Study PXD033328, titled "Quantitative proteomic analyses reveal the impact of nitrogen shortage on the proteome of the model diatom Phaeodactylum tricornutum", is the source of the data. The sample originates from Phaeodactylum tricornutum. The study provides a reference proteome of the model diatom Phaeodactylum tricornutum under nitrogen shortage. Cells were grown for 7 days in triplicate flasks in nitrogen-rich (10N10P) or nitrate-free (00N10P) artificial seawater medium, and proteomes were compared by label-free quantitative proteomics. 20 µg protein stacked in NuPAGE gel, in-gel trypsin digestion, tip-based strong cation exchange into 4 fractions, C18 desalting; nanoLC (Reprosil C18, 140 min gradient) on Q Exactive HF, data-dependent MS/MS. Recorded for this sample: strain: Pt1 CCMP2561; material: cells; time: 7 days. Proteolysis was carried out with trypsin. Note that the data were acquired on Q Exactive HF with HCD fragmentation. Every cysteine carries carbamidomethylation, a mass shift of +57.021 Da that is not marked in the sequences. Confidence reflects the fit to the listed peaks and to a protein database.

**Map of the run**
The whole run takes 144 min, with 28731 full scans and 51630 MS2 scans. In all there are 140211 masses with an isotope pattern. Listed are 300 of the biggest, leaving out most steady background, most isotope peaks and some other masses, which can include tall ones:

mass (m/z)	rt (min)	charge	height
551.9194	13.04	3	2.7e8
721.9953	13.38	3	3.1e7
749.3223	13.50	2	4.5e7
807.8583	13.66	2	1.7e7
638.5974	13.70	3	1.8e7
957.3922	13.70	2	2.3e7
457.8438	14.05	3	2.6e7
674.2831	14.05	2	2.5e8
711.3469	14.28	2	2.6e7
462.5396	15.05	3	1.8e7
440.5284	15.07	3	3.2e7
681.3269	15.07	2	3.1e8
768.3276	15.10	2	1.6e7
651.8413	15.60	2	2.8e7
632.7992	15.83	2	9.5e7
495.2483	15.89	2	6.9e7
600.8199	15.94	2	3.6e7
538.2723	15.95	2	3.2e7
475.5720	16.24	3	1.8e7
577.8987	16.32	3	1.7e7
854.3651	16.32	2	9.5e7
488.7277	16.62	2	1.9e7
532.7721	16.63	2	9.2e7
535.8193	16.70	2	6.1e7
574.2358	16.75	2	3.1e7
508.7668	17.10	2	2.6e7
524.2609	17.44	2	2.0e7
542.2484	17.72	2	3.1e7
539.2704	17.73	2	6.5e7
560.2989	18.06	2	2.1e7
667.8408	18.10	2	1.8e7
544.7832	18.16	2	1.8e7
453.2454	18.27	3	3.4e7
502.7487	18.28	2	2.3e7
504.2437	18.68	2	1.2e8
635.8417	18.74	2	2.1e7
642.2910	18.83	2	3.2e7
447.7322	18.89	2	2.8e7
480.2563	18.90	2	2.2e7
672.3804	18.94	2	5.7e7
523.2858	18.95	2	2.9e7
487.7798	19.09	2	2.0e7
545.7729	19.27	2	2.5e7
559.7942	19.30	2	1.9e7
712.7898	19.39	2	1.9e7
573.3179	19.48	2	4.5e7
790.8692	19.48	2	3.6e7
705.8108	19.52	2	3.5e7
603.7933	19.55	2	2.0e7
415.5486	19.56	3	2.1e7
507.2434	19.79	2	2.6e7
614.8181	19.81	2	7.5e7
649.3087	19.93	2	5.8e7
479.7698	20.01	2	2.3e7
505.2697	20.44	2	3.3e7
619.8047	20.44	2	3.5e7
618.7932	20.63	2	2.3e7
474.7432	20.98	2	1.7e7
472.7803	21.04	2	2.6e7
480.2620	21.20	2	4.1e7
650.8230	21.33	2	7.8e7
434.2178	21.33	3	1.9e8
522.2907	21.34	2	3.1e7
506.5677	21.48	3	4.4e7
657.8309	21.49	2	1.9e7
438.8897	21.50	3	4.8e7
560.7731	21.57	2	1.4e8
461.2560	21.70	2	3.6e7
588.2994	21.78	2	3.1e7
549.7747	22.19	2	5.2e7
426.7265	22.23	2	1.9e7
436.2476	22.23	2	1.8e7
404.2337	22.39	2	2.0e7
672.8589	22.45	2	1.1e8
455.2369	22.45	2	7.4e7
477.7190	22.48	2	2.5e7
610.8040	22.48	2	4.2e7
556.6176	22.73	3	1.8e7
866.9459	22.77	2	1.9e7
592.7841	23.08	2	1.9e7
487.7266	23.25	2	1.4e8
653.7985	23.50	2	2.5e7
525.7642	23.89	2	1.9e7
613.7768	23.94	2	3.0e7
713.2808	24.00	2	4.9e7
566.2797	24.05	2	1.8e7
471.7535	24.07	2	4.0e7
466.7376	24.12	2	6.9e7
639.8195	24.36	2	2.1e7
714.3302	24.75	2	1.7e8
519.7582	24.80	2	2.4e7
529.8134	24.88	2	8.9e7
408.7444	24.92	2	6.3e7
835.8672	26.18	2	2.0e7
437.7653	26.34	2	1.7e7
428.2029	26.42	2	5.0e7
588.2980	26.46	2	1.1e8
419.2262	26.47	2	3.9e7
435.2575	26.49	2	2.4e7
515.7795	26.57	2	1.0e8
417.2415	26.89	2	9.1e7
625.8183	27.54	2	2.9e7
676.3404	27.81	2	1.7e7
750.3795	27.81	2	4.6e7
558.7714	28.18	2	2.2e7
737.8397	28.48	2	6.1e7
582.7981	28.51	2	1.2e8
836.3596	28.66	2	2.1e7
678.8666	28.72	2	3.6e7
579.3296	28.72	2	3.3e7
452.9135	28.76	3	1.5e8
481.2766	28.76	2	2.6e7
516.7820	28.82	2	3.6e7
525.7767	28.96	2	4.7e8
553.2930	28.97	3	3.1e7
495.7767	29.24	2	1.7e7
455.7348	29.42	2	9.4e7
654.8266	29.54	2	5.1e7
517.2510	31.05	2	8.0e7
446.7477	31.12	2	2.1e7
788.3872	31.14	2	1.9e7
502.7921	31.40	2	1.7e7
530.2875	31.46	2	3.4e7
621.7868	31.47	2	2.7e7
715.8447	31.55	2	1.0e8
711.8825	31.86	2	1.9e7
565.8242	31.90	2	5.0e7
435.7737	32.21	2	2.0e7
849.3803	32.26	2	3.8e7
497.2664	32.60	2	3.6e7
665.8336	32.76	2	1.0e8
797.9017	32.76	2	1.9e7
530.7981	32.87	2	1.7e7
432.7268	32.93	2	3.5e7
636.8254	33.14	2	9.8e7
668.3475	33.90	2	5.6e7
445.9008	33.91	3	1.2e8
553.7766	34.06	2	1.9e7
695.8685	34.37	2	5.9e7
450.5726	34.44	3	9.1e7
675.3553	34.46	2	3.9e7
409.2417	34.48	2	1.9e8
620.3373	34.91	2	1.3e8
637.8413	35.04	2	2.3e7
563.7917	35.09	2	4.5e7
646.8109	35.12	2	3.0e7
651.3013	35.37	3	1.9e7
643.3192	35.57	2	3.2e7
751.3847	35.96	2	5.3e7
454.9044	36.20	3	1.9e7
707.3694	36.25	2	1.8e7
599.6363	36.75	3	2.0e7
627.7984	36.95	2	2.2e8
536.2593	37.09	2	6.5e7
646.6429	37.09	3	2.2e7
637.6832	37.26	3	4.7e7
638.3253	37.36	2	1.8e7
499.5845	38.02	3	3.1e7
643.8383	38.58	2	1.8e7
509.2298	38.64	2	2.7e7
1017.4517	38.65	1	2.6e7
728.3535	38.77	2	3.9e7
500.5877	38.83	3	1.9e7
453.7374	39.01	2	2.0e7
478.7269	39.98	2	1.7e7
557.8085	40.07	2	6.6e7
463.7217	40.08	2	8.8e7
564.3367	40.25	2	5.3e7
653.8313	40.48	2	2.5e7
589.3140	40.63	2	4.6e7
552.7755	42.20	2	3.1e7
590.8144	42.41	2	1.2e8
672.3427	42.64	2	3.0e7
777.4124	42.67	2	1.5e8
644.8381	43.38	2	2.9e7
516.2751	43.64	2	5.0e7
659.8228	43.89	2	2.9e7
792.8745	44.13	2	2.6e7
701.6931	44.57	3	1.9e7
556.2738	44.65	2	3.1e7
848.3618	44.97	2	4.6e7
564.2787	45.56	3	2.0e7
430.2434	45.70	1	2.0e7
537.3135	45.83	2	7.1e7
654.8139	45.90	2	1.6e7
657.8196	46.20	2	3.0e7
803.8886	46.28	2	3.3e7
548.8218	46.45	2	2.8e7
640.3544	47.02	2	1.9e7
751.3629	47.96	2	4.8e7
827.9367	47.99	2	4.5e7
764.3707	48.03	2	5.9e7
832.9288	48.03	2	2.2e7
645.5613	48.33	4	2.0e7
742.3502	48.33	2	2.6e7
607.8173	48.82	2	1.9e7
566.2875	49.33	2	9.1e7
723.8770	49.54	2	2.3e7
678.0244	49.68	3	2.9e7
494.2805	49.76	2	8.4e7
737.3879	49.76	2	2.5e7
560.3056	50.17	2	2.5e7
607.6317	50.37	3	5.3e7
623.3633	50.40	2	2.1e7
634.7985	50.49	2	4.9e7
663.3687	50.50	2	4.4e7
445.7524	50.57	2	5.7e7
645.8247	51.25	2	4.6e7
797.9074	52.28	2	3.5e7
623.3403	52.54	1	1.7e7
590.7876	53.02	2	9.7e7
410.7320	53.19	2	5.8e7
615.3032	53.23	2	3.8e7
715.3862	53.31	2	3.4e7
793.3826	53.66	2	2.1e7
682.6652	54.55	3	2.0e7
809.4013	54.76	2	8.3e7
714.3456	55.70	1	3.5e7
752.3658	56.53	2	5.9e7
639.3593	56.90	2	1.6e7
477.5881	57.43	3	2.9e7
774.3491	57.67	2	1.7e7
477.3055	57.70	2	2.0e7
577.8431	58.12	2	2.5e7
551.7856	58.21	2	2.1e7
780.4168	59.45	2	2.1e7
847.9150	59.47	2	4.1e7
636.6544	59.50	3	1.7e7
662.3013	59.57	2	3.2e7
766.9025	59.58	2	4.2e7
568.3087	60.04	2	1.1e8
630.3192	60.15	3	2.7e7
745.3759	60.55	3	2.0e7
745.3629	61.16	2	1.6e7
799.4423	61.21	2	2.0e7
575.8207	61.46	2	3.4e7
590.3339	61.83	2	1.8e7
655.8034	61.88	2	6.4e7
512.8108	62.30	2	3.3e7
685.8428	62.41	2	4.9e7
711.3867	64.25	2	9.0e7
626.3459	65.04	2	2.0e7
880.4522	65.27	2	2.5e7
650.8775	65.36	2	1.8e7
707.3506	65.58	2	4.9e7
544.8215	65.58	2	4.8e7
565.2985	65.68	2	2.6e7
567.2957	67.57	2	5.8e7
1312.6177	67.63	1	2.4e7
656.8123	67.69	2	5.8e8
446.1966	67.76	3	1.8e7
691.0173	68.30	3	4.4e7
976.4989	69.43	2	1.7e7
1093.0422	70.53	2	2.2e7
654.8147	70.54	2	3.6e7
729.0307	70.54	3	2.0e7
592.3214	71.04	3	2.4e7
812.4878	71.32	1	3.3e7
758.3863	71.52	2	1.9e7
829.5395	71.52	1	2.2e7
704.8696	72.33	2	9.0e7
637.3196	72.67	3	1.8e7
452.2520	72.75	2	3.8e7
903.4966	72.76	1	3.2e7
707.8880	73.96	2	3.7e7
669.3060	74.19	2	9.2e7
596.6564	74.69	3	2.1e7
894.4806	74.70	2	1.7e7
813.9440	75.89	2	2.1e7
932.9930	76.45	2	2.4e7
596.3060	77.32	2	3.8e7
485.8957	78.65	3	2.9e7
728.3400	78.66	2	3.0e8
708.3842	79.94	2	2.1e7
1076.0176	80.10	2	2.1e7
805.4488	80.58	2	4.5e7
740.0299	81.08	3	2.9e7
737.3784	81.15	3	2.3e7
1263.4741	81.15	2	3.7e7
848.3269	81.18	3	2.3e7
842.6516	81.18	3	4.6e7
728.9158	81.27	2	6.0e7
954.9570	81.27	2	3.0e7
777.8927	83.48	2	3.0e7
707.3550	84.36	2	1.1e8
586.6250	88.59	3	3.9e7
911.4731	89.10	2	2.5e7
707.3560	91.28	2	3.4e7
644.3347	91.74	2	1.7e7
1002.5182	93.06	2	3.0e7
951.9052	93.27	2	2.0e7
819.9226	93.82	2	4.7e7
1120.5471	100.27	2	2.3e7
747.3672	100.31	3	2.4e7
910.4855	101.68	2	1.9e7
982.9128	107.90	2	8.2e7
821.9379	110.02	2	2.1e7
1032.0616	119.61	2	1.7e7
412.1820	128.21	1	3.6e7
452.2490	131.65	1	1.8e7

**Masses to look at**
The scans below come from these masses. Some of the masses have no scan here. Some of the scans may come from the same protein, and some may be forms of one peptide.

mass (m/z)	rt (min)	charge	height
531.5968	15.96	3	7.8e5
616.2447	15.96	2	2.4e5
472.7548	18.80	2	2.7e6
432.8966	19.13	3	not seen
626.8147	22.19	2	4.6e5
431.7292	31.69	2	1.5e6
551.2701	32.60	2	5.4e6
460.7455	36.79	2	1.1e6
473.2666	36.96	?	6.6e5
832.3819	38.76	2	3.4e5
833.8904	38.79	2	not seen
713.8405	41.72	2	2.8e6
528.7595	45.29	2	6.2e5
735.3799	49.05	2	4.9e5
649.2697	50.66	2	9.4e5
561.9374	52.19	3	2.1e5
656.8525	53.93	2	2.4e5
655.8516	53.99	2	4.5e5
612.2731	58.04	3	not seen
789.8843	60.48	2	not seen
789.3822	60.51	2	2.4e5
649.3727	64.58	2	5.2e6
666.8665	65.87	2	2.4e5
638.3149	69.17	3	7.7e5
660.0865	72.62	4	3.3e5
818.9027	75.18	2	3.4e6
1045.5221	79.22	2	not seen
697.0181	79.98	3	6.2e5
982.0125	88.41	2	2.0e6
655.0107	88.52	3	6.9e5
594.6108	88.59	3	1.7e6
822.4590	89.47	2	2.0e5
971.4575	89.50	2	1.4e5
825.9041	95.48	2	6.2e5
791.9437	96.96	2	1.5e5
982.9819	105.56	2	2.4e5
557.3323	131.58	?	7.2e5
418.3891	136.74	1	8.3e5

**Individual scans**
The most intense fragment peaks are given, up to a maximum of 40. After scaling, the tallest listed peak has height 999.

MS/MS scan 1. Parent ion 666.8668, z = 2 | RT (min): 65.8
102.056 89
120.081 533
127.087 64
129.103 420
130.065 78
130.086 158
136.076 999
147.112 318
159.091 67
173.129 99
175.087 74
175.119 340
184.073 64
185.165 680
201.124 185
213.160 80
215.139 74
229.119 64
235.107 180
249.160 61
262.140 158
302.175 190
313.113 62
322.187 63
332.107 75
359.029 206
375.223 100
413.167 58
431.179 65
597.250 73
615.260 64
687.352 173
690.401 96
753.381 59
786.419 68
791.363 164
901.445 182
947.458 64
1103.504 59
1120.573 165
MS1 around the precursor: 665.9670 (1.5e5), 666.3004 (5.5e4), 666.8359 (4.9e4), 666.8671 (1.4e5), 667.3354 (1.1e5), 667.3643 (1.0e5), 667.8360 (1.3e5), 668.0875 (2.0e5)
Rank 1: LVDDTVTTILDK (confidence 0.90)
Ions assigned: 129.103 y(1)-18, 130.086 y(1)-17, 147.112 y(1), 185.165 a(2), 213.160 b(2), 262.140 y(2), 332.107 int. DDT, 375.223 y(3), 431.179 int. VDDT, 690.401 y(6), 1120.573 y(10)

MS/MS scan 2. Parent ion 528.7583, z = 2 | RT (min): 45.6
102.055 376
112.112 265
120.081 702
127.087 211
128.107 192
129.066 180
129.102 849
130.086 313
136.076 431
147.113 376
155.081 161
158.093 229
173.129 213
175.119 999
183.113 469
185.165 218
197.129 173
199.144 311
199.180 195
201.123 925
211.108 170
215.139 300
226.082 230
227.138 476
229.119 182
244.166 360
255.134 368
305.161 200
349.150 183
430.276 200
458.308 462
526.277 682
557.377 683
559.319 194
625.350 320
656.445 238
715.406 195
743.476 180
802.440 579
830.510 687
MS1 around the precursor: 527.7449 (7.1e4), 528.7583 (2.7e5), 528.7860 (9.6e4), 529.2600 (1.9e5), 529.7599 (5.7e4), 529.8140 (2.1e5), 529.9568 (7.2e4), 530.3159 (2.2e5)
Rank 1: ENSTVGFFR (confidence 0.90)
Ions assigned: 102.055 a(1), 120.081 imm(F), 158.093 y(1)-17, 175.119 y(1), 226.082 b(2)-18, 255.134 y(4)-17^2+, 305.161 y(2)-17, 526.277 y(4), 625.350 y(5)

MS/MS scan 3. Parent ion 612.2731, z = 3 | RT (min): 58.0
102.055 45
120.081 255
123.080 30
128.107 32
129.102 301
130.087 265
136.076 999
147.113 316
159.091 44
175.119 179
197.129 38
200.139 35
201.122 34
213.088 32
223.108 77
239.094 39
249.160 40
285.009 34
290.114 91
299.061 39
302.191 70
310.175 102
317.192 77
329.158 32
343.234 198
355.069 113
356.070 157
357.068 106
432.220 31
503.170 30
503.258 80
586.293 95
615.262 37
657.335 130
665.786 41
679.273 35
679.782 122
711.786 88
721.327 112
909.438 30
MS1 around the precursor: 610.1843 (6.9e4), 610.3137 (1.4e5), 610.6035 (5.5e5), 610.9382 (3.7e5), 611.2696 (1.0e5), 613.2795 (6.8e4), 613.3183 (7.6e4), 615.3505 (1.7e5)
Rank 1: unidentified

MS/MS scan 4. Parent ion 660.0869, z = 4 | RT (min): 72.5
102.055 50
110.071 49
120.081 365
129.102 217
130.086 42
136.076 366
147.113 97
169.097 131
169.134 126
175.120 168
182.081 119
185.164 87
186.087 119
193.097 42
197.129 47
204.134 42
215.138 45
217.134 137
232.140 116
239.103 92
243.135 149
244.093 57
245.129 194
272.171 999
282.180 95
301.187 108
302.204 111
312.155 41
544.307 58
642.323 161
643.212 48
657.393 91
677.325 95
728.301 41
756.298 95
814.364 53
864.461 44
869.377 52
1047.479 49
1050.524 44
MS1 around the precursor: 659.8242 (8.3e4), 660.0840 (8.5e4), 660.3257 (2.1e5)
Rank 1: GEM[Oxidation]GHDIIPALYPVDGEAVIDKPGK (confidence 0.90)
Ions assigned: 102.055 imm(E), 110.071 imm(H), 129.102 y(1)-18, 130.086 y(1)-17, 136.076 imm(Y), 147.113 y(1), 204.134 y(2), 282.180 int. IPA, 301.187 y(3), 312.155 int. PVD, 544.307 y(5), 643.212 b(6), 657.393 y(6), 728.301 a(7), 756.298 b(7), 869.377 b(8)

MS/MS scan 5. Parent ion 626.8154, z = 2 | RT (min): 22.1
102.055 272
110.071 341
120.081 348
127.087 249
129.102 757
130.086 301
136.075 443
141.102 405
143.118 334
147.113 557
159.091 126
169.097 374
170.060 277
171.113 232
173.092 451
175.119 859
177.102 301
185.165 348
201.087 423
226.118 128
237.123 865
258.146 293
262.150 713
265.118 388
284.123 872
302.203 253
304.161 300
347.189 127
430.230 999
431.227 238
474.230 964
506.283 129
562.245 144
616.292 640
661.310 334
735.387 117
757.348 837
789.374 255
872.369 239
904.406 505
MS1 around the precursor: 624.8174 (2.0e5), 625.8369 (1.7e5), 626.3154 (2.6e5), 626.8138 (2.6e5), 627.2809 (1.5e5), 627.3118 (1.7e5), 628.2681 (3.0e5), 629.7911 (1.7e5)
Rank 1: VIPADPADPN[Deamidated]SR (confidence 0.75)
Ions assigned: 175.119 y(1), 185.165 a(2), 262.150 y(2), 284.123 int. PAD, 474.230 y(4), 757.348 y(7), 872.369 y(8)

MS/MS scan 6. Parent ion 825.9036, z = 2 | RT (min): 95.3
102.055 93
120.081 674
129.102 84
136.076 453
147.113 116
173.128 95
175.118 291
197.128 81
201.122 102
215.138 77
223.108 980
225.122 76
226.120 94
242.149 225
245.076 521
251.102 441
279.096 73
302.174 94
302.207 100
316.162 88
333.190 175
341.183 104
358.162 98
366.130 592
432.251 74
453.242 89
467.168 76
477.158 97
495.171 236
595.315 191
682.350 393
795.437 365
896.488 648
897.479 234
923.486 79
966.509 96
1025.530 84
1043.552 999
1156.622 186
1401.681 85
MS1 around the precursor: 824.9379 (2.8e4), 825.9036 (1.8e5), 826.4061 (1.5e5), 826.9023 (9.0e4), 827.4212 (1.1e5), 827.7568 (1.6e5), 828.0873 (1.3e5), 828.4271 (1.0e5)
Rank 1: SYDEIFTLSYVTGR (confidence 0.99)
Ions assigned: 102.055 imm(E), 120.081 imm(F), 136.076 imm(Y), 173.128 int. LS-28, 175.118 y(1), 197.128 int. TL-18, 201.122 int. LS, 215.138 int. TL, 223.108 a(2), 245.076 int. DE, 251.102 b(2), 279.096 int. YD, 316.162 y(3)-17, 333.190 y(3), 358.162 int. DEI, 366.130 b(3), 432.251 y(4), 477.158 b(4)-18, 495.171 b(4), 595.315 y(5), 682.350 y(6), 795.437 y(7), 896.488 y(8), 1025.530 y(9)-18, 1043.552 y(9), 1156.622 y(10), 1401.681 b(12)-18

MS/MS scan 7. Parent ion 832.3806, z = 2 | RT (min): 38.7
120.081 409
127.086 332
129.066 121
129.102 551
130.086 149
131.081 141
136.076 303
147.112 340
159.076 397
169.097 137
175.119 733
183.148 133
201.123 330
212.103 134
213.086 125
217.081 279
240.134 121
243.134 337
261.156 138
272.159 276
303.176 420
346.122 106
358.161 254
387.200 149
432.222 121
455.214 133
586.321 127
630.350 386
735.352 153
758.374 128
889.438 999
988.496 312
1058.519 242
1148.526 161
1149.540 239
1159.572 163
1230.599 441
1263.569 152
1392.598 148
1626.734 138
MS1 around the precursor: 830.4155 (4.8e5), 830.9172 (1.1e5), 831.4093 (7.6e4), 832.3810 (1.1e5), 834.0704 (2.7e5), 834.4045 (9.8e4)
Rank 1: SALEDCVGSDVVEQR (confidence 0.99)
Ions assigned: 131.081 a(2), 159.076 b(2), 175.119 y(1), 243.134 int. LE, 272.159 b(3), 303.176 y(2), 358.161 int. LED, 432.222 y(3), 630.350 y(5), 889.438 y(8), 988.496 y(9), 1148.526 y(10), 1263.569 y(11), 1392.598 y(12)

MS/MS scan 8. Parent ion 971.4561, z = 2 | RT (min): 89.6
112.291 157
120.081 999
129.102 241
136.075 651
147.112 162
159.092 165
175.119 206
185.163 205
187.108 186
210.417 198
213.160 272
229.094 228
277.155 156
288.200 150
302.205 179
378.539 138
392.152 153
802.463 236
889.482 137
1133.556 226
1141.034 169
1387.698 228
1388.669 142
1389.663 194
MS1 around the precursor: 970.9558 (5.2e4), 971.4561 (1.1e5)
Rank 1: VLFEDGM[Oxidation]DESPFNGVLR via the M+1 peak (confidence 0.90)
Ions assigned: 120.081 imm(F), 175.119 y(1), 185.163 a(2), 213.160 b(2), 288.200 y(2), 802.463 y(7), 889.482 y(8), 1133.556 y(10)

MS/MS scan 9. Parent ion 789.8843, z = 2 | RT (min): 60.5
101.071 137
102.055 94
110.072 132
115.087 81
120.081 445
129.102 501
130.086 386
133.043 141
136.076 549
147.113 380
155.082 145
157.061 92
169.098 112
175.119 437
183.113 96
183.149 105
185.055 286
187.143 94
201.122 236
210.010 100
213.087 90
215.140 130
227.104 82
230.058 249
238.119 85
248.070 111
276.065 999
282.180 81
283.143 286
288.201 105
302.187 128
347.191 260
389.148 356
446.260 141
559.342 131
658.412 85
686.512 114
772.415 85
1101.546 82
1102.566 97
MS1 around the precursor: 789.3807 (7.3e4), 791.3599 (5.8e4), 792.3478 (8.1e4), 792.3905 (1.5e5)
Rank 1: CDLSNAEEVLVAEK via the M+2 peak (confidence 0.95)
Ions assigned: 102.055 imm(E), 129.102 y(1)-18, 130.086 y(1)-17, 133.043 a(1), 147.113 y(1), 248.070 a(2), 276.065 b(2), 347.191 y(3), 389.148 b(3), 446.260 y(4), 559.342 y(5), 658.412 y(6)

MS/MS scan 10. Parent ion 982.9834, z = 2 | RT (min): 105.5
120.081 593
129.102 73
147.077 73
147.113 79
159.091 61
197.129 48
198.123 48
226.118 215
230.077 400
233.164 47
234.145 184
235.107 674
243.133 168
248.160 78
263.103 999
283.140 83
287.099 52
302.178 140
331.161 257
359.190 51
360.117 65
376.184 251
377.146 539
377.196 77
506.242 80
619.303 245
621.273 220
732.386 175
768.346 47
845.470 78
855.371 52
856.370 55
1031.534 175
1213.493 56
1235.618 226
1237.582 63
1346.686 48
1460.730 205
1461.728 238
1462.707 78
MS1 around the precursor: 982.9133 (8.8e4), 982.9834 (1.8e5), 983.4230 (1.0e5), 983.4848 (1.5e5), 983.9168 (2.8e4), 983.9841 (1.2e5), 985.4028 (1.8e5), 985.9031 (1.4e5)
Rank 1: DFLEPQGFGELLGNDVSK (confidence 0.99)
Ions assigned: 120.081 imm(F), 129.102 y(1)-18, 147.113 y(1), 198.123 int. PQ-28, 226.118 int. PQ, 234.145 y(2), 235.107 a(2), 243.133 int. LE, 263.103 b(2), 283.140 int. PQG, 287.099 int. GND, 376.184 b(3), 619.303 y(6), 732.386 y(7), 845.470 y(8), 1031.534 y(10), 1235.618 y(12), 1460.730 y(14), 1461.728 y(14) 13C
Probably mixed in: NDFIDFGWDSFDEETK [z=2] - 230.077 b(2), 248.160 y(2), 377.146 b(3), 506.242 y(4), 621.273 y(5), 855.371 y(7), 1213.493 y(10)

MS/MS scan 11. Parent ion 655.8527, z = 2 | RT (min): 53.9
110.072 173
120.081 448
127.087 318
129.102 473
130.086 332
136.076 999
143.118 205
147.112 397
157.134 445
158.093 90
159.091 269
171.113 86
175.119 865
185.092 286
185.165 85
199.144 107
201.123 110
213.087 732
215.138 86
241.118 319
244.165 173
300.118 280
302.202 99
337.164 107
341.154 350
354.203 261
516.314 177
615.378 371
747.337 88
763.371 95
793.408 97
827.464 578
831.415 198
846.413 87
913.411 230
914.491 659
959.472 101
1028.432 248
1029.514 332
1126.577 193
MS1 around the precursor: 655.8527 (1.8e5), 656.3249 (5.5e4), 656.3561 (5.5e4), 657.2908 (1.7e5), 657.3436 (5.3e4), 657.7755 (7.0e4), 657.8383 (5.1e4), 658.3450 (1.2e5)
Rank 1: AIPDSPDVLVER (confidence 0.99)
Ions assigned: 157.134 a(2), 158.093 y(1)-17, 175.119 y(1), 300.118 int. PDS, 516.314 y(4), 615.378 y(5), 827.464 y(7), 914.491 y(8), 1029.514 y(9), 1126.577 y(10)

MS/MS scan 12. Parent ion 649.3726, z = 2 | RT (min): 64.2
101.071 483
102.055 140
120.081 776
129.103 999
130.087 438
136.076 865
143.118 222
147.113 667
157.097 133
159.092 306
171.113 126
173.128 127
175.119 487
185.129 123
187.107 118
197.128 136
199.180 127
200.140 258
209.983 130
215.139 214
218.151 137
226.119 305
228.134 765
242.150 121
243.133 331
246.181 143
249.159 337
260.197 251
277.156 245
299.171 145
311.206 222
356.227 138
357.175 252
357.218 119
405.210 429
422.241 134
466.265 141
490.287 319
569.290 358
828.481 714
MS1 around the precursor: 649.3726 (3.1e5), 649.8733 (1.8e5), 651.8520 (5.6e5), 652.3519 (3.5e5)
Rank 1: GGILEPAGITEIK (confidence 0.90)
Ions assigned: 102.055 imm(E), 129.103 y(1)-18, 130.087 y(1)-17, 147.113 y(1), 200.140 a(3), 226.119 int. PAG, 228.134 b(3), 242.150 int. AGI, 260.197 y(2), 490.287 y(4), 569.290 int. PAGITE, 828.481 y(8)

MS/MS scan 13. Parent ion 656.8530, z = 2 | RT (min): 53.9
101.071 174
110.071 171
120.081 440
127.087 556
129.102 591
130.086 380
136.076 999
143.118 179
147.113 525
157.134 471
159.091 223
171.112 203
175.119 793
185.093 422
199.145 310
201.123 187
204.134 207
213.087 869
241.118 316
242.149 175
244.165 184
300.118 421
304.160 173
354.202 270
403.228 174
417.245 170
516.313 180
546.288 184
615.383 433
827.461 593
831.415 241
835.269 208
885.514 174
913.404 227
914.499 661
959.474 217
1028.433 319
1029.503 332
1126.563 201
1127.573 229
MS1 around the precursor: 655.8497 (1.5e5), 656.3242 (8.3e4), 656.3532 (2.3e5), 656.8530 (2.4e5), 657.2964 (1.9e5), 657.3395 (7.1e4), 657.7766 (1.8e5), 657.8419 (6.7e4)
Rank 1: AIPDSPDVLVER via the M+2 peak (confidence 0.99)
Ions assigned: 157.134 a(2), 175.119 y(1), 300.118 int. PDS, 304.160 y(2), 403.228 y(3), 516.313 y(4), 615.383 y(5), 827.461 y(7), 914.499 y(8), 1029.503 y(9), 1126.563 y(10), 1127.573 y(10) 13C

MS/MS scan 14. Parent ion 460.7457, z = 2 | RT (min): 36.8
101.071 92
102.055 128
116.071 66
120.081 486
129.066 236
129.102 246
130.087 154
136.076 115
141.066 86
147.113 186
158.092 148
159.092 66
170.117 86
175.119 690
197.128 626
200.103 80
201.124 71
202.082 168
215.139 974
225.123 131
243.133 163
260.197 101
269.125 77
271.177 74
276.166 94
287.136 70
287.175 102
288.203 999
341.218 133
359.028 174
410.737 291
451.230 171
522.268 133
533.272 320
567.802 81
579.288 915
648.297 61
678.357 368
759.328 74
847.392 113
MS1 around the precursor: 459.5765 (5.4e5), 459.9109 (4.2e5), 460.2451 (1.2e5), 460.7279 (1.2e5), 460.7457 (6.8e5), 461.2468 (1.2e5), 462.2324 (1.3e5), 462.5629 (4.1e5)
Rank 1: ELVGAFER (confidence 0.99)
Ions assigned: 101.071 int. GA-28, 102.055 a(1), 120.081 imm(F), 129.066 int. GA, 158.092 y(1)-17, 175.119 y(1), 215.139 a(2), 225.123 b(2)-18, 243.133 b(2), 287.136 y(2)-17, 341.218 int. LVGA, 451.230 y(3), 522.268 y(4), 579.288 y(5), 678.357 y(6)

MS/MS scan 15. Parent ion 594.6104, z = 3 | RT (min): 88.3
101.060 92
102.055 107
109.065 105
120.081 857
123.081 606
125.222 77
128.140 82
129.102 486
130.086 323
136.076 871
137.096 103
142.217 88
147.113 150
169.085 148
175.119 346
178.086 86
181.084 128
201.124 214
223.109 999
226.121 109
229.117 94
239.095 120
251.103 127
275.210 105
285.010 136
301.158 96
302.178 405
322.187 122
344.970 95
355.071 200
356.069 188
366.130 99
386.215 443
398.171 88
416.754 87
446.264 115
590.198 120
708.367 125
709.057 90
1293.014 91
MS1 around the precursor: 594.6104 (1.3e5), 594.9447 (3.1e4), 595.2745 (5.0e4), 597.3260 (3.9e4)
Rank 1: no confident match

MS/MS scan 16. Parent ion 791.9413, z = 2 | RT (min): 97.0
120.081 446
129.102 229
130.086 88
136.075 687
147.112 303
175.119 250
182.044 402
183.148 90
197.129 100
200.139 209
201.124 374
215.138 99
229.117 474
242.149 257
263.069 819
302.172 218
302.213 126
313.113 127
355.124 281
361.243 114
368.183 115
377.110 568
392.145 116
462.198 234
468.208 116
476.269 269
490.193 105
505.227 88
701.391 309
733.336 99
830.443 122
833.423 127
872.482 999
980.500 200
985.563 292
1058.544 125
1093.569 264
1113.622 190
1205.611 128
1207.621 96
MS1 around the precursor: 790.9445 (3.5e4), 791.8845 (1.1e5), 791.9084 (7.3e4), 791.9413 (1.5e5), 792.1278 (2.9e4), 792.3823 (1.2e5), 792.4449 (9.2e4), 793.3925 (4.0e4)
Rank 1: DILQQLPLTGLSER (confidence 0.80)
Ions assigned: 175.119 y(1), 201.124 a(2), 229.117 b(2), 872.482 y(8), 985.563 y(9), 1113.622 y(10)

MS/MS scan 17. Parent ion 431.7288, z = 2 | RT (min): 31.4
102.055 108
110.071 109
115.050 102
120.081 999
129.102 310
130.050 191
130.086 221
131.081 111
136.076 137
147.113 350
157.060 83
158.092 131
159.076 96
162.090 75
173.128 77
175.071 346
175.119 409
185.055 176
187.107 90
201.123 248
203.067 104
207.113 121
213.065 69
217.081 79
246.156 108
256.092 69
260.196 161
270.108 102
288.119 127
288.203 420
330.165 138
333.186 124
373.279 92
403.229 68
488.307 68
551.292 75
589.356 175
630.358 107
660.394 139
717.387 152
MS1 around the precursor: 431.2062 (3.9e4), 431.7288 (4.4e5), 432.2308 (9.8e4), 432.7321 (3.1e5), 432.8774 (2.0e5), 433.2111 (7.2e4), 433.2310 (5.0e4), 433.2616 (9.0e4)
Rank 1: DSATDLLK (confidence 0.99)
Ions assigned: 129.102 y(1)-18, 130.086 y(1)-17, 147.113 y(1), 175.071 a(2), 185.055 b(2)-18, 203.067 b(2), 256.092 b(3)-18, 260.196 y(2), 270.108 int. ATD-18, 288.119 int. ATD, 330.165 int. TDL, 373.279 y(3), 488.307 y(4), 589.356 y(5), 660.394 y(6)

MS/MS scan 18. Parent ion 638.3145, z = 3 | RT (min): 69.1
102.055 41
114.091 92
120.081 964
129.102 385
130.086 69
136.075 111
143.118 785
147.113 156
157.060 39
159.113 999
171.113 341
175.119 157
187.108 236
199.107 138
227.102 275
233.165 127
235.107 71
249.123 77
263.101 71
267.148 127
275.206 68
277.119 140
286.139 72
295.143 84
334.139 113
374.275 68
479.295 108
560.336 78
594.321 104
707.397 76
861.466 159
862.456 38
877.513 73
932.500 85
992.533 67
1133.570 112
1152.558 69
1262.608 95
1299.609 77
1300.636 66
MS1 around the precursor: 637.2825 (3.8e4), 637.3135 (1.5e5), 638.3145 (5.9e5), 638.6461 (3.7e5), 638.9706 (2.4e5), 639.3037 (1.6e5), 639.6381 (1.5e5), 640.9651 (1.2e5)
Rank 1: AVADFFESNASDVADKVK (confidence 0.90)
Ions assigned: 102.055 imm(E), 120.081 imm(F), 129.102 y(1)-18, 130.086 y(1)-17, 143.118 a(2), 147.113 y(1), 171.113 b(2), 235.107 int. DF-28, 249.123 int. FE-28, 263.101 int. DF, 267.148 int. FF-28, 277.119 int. FE, 286.139 int. VAD, 295.143 int. FF, 334.139 int. ADF, 374.275 y(3), 560.336 y(5), 861.466 y(8), 932.500 y(9), 1133.570 y(11), 1262.608 y(12)

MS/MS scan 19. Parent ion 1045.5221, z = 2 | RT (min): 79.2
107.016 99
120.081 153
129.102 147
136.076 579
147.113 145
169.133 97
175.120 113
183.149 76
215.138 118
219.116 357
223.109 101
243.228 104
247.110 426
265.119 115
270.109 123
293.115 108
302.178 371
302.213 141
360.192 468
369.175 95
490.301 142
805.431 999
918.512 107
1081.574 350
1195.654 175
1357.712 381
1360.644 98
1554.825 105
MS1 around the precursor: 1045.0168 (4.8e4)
Rank 1: EYENPVYIYLPPHGELR via the M+1 peak (confidence 0.90)
Ions assigned: 136.076 imm(Y), 175.120 y(1), 265.119 a(2), 293.115 b(2), 360.192 int. PVY, 805.431 y(7), 918.512 y(8), 1081.574 y(9), 1357.712 y(11)

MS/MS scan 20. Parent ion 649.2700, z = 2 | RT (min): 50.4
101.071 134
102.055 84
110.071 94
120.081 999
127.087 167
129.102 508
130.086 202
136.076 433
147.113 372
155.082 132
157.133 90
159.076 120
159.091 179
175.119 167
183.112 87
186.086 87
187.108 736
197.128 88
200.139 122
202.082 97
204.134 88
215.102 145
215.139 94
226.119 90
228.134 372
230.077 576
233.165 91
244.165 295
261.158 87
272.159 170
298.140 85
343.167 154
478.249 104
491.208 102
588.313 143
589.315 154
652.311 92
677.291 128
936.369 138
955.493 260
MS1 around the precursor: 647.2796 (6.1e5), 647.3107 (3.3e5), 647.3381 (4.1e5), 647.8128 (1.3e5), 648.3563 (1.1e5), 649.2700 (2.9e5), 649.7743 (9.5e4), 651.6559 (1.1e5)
Rank 1: DVFSGDWNDDK (confidence 0.99)
Ions assigned: 120.081 imm(F), 129.102 y(1)-18, 130.086 y(1)-17, 147.113 y(1), 159.091 imm(W), 187.108 a(2), 215.102 b(2), 491.208 y(4), 677.291 y(5), 936.369 y(8)

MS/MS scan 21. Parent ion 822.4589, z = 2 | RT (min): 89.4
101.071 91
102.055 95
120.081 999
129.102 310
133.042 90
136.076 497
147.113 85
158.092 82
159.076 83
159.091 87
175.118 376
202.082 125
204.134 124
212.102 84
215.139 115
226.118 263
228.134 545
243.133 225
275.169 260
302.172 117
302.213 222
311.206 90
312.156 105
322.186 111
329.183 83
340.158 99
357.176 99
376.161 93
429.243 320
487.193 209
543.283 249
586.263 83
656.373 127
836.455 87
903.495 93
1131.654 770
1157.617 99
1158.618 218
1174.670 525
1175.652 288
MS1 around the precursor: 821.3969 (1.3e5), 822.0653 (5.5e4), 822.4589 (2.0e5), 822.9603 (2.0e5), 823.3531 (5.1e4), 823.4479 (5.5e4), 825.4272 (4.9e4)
Rank 1: GGILEPAGITEIK[Carbamyl]FR (confidence 0.35)
Ions assigned: 102.055 imm(E), 120.081 imm(F), 158.092 y(1)-17, 175.118 y(1), 226.118 int. PAG, 228.134 b(3), 322.186 y(2), 836.455 y(6), 1157.617 y(10)-17, 1174.670 y(10)

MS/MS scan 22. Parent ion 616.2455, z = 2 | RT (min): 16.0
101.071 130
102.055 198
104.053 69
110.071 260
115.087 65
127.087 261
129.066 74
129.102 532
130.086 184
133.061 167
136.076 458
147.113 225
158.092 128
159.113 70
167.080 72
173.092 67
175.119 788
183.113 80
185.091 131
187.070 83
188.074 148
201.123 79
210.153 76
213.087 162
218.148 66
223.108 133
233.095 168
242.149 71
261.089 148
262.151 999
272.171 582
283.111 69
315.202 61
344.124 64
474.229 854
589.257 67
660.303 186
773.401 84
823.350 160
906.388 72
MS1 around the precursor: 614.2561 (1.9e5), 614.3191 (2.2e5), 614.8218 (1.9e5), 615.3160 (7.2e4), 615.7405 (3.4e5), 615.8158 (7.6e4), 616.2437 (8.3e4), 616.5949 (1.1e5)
Rank 1: MEM[Oxidation]YADPDSR via the M+1 peak (confidence 0.98)
Ions assigned: 102.055 imm(E), 104.053 imm(M), 136.076 imm(Y), 158.092 y(1)-17, 175.119 y(1), 185.091 int. DP-28, 187.070 int. AD, 213.087 int. DP, 233.095 a(2), 261.089 b(2), 262.151 y(2), 344.124 b(3)-64, 474.229 y(4), 589.257 y(5), 823.350 y(7), 906.388 y(8)-64

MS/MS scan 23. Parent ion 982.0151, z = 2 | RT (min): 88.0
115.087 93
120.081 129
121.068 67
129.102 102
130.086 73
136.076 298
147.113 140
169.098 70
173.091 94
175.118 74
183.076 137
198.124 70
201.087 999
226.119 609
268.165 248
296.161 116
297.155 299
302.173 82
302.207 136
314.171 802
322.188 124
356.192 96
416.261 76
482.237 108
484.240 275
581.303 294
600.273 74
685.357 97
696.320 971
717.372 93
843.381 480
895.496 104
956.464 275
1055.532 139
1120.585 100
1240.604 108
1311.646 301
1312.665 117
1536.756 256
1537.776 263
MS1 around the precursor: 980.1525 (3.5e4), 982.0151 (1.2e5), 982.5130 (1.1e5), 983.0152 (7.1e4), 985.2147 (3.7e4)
Rank 1: EAILPQAGQVLFPDSSYK (confidence 0.99)
Ions assigned: 120.081 imm(F), 129.102 y(1)-18, 130.086 y(1)-17, 136.076 imm(Y), 147.113 y(1), 173.091 a(2), 183.076 b(2)-18, 198.124 int. PQ-28, 201.087 b(2), 226.119 int. PQ, 296.161 b(3)-18, 297.155 int. PQA, 314.171 b(3), 356.192 int. AGQV, 484.240 y(4), 581.303 int. PQAGQV, 696.320 y(6), 843.381 y(7), 956.464 y(8), 1055.532 y(9), 1240.604 y(11), 1311.646 y(12), 1536.756 y(14)

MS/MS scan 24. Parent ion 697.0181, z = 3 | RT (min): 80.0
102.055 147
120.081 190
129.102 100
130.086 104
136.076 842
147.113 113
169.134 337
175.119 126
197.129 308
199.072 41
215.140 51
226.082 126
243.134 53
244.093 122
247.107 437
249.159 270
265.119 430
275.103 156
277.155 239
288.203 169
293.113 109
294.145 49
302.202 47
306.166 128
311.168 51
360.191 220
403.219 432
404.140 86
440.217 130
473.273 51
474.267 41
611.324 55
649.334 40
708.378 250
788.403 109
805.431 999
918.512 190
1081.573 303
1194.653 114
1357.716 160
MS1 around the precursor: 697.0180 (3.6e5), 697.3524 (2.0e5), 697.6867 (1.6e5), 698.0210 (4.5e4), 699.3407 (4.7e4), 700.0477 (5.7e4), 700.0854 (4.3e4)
Rank 1: EYENPVYIYLPPHGELR (confidence 0.99)
Ions assigned: 102.055 a(1), 136.076 imm(Y), 169.134 int. PV-28, 175.119 y(1), 197.129 int. PV, 215.140 int. EL-28, 226.082 int. EN-18, 243.134 int. EL, 244.093 int. EN, 249.159 int. YI-28, 265.119 a(2), 275.103 b(2)-18, 277.155 int. YI, 288.203 y(2), 293.113 b(2), 306.166 y(5)^2+, 311.168 int. NPV, 360.191 int. PVY, 403.219 y(7)^2+, 404.140 b(3)-18, 440.217 int. YIY, 473.273 int. PVYI, 474.267 y(4), 611.324 y(5), 708.378 y(6), 788.403 y(7)-17, 805.431 y(7), 918.512 y(8), 1081.573 y(9), 1194.653 y(10), 1357.716 y(11)

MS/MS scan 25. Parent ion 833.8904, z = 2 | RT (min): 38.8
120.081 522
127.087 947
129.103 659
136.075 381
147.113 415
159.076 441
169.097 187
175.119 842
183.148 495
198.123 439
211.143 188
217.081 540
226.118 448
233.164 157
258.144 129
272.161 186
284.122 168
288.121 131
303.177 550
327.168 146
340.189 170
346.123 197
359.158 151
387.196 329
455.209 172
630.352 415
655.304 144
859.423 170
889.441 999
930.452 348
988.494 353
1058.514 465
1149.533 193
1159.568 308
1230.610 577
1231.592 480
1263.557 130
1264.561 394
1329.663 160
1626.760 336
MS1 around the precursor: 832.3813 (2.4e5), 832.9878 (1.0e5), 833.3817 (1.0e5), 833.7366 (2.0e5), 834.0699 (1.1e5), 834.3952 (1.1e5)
Rank 1: SALEDCVGSDVVEQR via the M+3 peak (confidence 0.99)
Ions assigned: 159.076 b(2), 175.119 y(1), 272.161 b(3), 303.177 y(2), 359.158 int. VGSD, 630.352 y(5), 889.441 y(8), 988.494 y(9), 1263.557 y(11), 1264.561 y(11) 13C

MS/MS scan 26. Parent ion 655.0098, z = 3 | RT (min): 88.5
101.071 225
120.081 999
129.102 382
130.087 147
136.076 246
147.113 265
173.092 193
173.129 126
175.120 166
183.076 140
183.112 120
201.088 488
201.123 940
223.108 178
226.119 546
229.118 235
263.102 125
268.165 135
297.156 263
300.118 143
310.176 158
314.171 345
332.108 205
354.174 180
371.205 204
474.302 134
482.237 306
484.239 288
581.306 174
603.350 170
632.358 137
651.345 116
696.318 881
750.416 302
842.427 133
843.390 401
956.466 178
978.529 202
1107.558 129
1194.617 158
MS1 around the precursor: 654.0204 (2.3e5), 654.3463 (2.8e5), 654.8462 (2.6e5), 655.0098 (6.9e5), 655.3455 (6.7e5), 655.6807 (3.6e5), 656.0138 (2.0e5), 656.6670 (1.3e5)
Same neutral mass as scan 23, at another charge and at about the same time. The peaks in common include scan 23's b(2), b(3), y(1), y(4), y(6), y(7) and y(8).
Rank 1: EAILPQAGQVLFPDSSYK (confidence 0.90)
Ions assigned: 101.071 imm(Q), 120.081 imm(F), 129.102 y(1)-18, 130.087 y(1)-17, 136.076 imm(Y), 147.113 y(1), 173.092 a(2), 183.076 b(2)-18, 201.088 b(2), 226.119 int. PQ, 297.156 int. PQA, 300.118 int. PDS, 310.176 y(2), 314.171 b(3), 482.237 int. PQAGQ, 484.239 y(4), 581.306 int. PQAGQV, 696.318 y(6), 843.390 y(7), 956.466 y(8)
Probably mixed in: LSEDLFEIVSR [z=2] - 175.120 y(1), 201.123 b(2), 474.302 y(4), 603.350 y(5), 750.416 y(6), 978.529 y(8)

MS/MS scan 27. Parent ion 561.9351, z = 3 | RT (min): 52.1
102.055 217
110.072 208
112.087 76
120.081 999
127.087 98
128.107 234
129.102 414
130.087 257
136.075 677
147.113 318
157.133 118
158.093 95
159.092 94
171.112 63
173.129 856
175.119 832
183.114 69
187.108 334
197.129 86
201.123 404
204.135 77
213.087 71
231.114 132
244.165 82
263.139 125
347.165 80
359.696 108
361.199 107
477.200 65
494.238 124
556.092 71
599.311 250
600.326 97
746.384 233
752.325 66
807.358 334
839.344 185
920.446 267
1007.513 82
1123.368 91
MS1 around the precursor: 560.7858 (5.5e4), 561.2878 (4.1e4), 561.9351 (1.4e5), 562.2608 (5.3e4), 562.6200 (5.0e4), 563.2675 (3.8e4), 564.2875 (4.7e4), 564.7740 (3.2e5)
Rank 1: IVRDDFVSEEFGDR (confidence 0.99)
Ions assigned: 102.055 imm(E), 112.087 imm(R-17), 120.081 imm(F), 158.093 y(1)-17, 175.119 y(1), 347.165 y(3), 477.200 y(4)-17, 494.238 y(4), 599.311 b(5), 746.384 b(6), 752.325 y(6), 839.344 y(7)

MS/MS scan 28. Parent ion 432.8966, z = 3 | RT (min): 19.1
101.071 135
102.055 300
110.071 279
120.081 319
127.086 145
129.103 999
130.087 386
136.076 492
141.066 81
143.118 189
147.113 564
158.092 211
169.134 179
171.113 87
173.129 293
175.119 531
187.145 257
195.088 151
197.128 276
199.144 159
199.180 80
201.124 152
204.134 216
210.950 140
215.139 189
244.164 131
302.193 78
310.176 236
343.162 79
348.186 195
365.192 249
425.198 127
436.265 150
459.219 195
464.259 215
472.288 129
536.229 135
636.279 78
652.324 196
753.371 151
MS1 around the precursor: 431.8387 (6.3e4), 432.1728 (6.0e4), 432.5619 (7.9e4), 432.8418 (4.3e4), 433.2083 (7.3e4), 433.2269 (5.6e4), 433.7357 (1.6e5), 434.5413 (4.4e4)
Rank 1: HGIGVENLQGSGK via the M+1 peak (confidence 0.99)
Ions assigned: 101.071 imm(Q), 102.055 imm(E), 110.071 imm(H), 129.103 y(1)-18, 130.087 y(1)-17, 147.113 y(1), 195.088 b(2), 204.134 y(2), 343.162 int. VEN, 348.186 y(4), 365.192 b(4), 436.265 a(5), 459.219 y(5)-17, 464.259 b(5)

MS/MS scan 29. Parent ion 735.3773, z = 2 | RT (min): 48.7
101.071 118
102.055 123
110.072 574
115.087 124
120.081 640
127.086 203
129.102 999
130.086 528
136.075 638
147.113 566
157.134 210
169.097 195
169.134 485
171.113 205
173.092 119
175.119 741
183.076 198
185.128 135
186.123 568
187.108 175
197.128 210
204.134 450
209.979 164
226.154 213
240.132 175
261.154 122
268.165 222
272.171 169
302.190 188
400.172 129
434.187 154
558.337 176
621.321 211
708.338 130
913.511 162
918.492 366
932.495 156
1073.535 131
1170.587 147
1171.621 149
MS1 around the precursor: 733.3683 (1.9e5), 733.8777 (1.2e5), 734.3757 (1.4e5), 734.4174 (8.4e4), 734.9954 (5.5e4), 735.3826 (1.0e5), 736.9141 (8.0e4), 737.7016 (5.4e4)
Rank 1: AIDPCQQVLQAAR (confidence 0.90)
Ions assigned: 101.071 imm(Q), 157.134 a(2), 175.119 y(1), 185.128 b(2), 558.337 y(5), 913.511 y(8), 1073.535 y(9), 1170.587 y(10)

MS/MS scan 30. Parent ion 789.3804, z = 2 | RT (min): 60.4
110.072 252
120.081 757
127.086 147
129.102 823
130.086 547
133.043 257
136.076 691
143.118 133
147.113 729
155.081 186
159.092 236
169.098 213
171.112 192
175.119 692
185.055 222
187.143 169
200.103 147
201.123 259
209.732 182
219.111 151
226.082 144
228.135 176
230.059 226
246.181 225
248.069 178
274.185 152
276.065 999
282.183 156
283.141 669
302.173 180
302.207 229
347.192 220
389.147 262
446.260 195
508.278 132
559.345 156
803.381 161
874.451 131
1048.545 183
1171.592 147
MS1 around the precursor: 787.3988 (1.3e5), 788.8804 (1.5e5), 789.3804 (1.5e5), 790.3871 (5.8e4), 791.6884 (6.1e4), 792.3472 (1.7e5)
Rank 1: CDLSNAEEVLVAEK via the M+1 peak (confidence 0.90)
Ions assigned: 129.102 y(1)-18, 130.086 y(1)-17, 133.043 a(1), 147.113 y(1), 248.069 a(2), 276.065 b(2), 347.192 y(3), 389.147 b(3), 446.260 y(4), 559.345 y(5), 1171.592 y(11)-17

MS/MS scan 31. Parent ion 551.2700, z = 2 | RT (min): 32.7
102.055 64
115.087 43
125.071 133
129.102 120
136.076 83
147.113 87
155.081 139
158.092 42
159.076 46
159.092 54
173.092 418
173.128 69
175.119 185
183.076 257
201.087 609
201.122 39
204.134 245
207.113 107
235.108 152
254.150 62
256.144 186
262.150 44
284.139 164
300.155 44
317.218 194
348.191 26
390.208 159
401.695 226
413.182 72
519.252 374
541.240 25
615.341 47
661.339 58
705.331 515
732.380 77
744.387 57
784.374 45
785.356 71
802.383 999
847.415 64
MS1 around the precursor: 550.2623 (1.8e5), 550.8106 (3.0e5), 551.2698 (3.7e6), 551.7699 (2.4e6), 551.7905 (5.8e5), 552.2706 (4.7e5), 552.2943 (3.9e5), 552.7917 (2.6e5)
Rank 1: EAVPWEQSR (confidence 0.99)
Ions assigned: 102.055 a(1), 158.092 y(1)-17, 159.092 imm(W), 173.092 a(2), 175.119 y(1), 183.076 b(2)-18, 201.087 b(2), 256.144 int. PW-28, 262.150 y(2), 284.139 int. PW, 300.155 b(3), 390.208 y(3), 401.695 y(6)^2+, 413.182 int. PWE, 519.252 y(4), 541.240 int. PWEQ, 705.331 y(5), 784.374 y(6)-18, 785.356 y(6)-17, 802.383 y(6)

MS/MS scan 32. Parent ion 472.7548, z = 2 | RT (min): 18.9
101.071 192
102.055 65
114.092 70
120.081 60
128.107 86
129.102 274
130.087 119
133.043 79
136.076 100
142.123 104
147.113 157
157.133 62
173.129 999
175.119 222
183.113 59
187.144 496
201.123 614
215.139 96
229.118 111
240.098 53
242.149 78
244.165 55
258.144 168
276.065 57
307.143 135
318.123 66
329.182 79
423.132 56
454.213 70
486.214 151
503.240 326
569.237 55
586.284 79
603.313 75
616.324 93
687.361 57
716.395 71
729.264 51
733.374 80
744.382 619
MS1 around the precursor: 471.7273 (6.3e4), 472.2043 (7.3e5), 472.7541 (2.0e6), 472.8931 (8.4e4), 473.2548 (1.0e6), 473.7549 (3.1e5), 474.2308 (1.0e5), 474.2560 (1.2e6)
Rank 1: TVGALPACR (confidence 0.99)
Ions assigned: 133.043 imm(C(cam)), 173.129 a(2), 175.119 y(1), 183.113 b(2)-18, 201.123 b(2), 242.149 int. GAL, 258.144 b(3), 318.123 y(2)-17, 329.182 b(4), 486.214 y(4)-17, 503.240 y(4), 616.324 y(5), 687.361 y(6), 744.382 y(7)

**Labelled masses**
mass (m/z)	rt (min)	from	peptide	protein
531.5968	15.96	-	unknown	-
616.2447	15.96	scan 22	MEM[Oxidation]YADPDSR via the M+1 peak	ACC1
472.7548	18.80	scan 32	TVGALPACR	ACC1
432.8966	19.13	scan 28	HGIGVENLQGSGK via the M+1 peak	ACC1
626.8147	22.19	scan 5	VIPADPADPN[Deamidated]SR (uncertain)	ACC1, if the peptide is right
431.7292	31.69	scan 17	DSATDLLK	ACC1
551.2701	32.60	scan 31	EAVPWEQSR	ACC1
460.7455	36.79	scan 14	ELVGAFER	Isochorismatase-like domain-containing protein (A0A8J9X1Y0)
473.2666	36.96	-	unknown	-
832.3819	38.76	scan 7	SALEDCVGSDVVEQR	Uncharacterized protein (B7FRA7)
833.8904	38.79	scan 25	SALEDCVGSDVVEQR via the M+3 peak	Uncharacterized protein (B7FRA7)
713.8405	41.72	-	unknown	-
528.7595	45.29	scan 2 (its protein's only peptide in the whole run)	ENSTVGFFR	cox2 (rests on one peptide)
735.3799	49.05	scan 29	AIDPCQQVLQAAR	Isochorismatase-like domain-containing protein (A0A8J9X1Y0)
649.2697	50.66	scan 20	DVFSGDWNDDK	ACC1
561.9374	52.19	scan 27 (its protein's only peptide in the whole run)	IVRDDFVSEEFGDR	CobW C-terminal domain-containing protein (A0A8J9X794) (rests on one peptide)
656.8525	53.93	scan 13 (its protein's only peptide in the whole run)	AIPDSPDVLVER via the M+2 peak	Uncharacterized protein (A0A8J9S3F4) (rests on one peptide)
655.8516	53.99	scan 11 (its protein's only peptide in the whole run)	AIPDSPDVLVER	Uncharacterized protein (A0A8J9S3F4) (rests on one peptide)
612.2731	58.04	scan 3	unknown	-
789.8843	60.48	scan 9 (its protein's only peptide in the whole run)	CDLSNAEEVLVAEK via the M+2 peak	CobW C-terminal domain-containing protein (A0A8J9X794) (rests on one peptide)
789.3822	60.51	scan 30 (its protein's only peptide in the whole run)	CDLSNAEEVLVAEK via the M+1 peak	CobW C-terminal domain-containing protein (A0A8J9X794) (rests on one peptide)
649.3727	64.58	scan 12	GGILEPAGITEIK	ACC1
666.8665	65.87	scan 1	LVDDTVTTILDK	Uncharacterized protein (B7FRA7)
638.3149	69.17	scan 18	AVADFFESNASDVADKVK	ACC1
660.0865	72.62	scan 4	GEM[Oxidation]GHDIIPALYPVDGEAVIDKPGK	Isochorismatase-like domain-containing protein (A0A8J9X1Y0)
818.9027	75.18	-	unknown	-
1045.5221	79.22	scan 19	EYENPVYIYLPPHGELR via the M+1 peak	ACC1
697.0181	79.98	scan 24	EYENPVYIYLPPHGELR	ACC1
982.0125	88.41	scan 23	EAILPQAGQVLFPDSSYK	ACC1
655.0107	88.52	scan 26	EAILPQAGQVLFPDSSYK	ACC1
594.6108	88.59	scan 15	unknown	-
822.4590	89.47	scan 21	GGILEPAGITEIK[Carbamyl]FR (only a guess)	ACC1, if the peptide is right
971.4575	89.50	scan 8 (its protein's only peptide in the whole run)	VLFEDGM[Oxidation]DESPFNGVLR via the M+1 peak	CobW C-terminal domain-containing protein (A0A8J9X794) (rests on one peptide)
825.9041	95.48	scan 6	SYDEIFTLSYVTGR	ACC1
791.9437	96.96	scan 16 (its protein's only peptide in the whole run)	DILQQLPLTGLSER (uncertain)	DUF6816 domain-containing protein (B7G136), if the peptide is right (rests on one peptide)
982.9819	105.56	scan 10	DFLEPQGFGELLGNDVSK	Isochorismatase-like domain-containing protein (A0A8J9X1Y0)
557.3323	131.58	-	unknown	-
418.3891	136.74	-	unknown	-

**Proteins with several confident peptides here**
- Scans 1, 7 and 25: 2 peptides of Uncharacterized protein (PHATRDRAFT_42440, B7FRA7). These scans cover residues 181-192 and 298-312 of its 475 residues.
- Scans 4, 10, 14 and 29: 4 peptides of Isochorismatase-like domain-containing protein (PTTT1_LOCUS8311, A0A8J9X1Y0). These scans cover residues 2-19, 23-35, 83-107 and 189-196 of its 199 residues.
- Scans 6, 12, 17, 18, 19, 20, 22, 23, 24, 26, 28, 31 and 32: 11 peptides of Acetyl-coa carboxylase (ACC1, B7G7S4). These scans cover residues 1588-1600, 1608-1621, 1703-1711, 1799-1816, 1864-1880, 1896-1918, 1994-2002 and 2032-2068 of its 2092 residues. Scans 5 and 21 may belong here too.
- Scans 8, 9, 27 and 30: 3 peptides of CobW C-terminal domain-containing protein (PTTT1_LOCUS36248, A0A8J9X794). These scans cover residues 251-264, 426-442 and 508-521 of its 586 residues.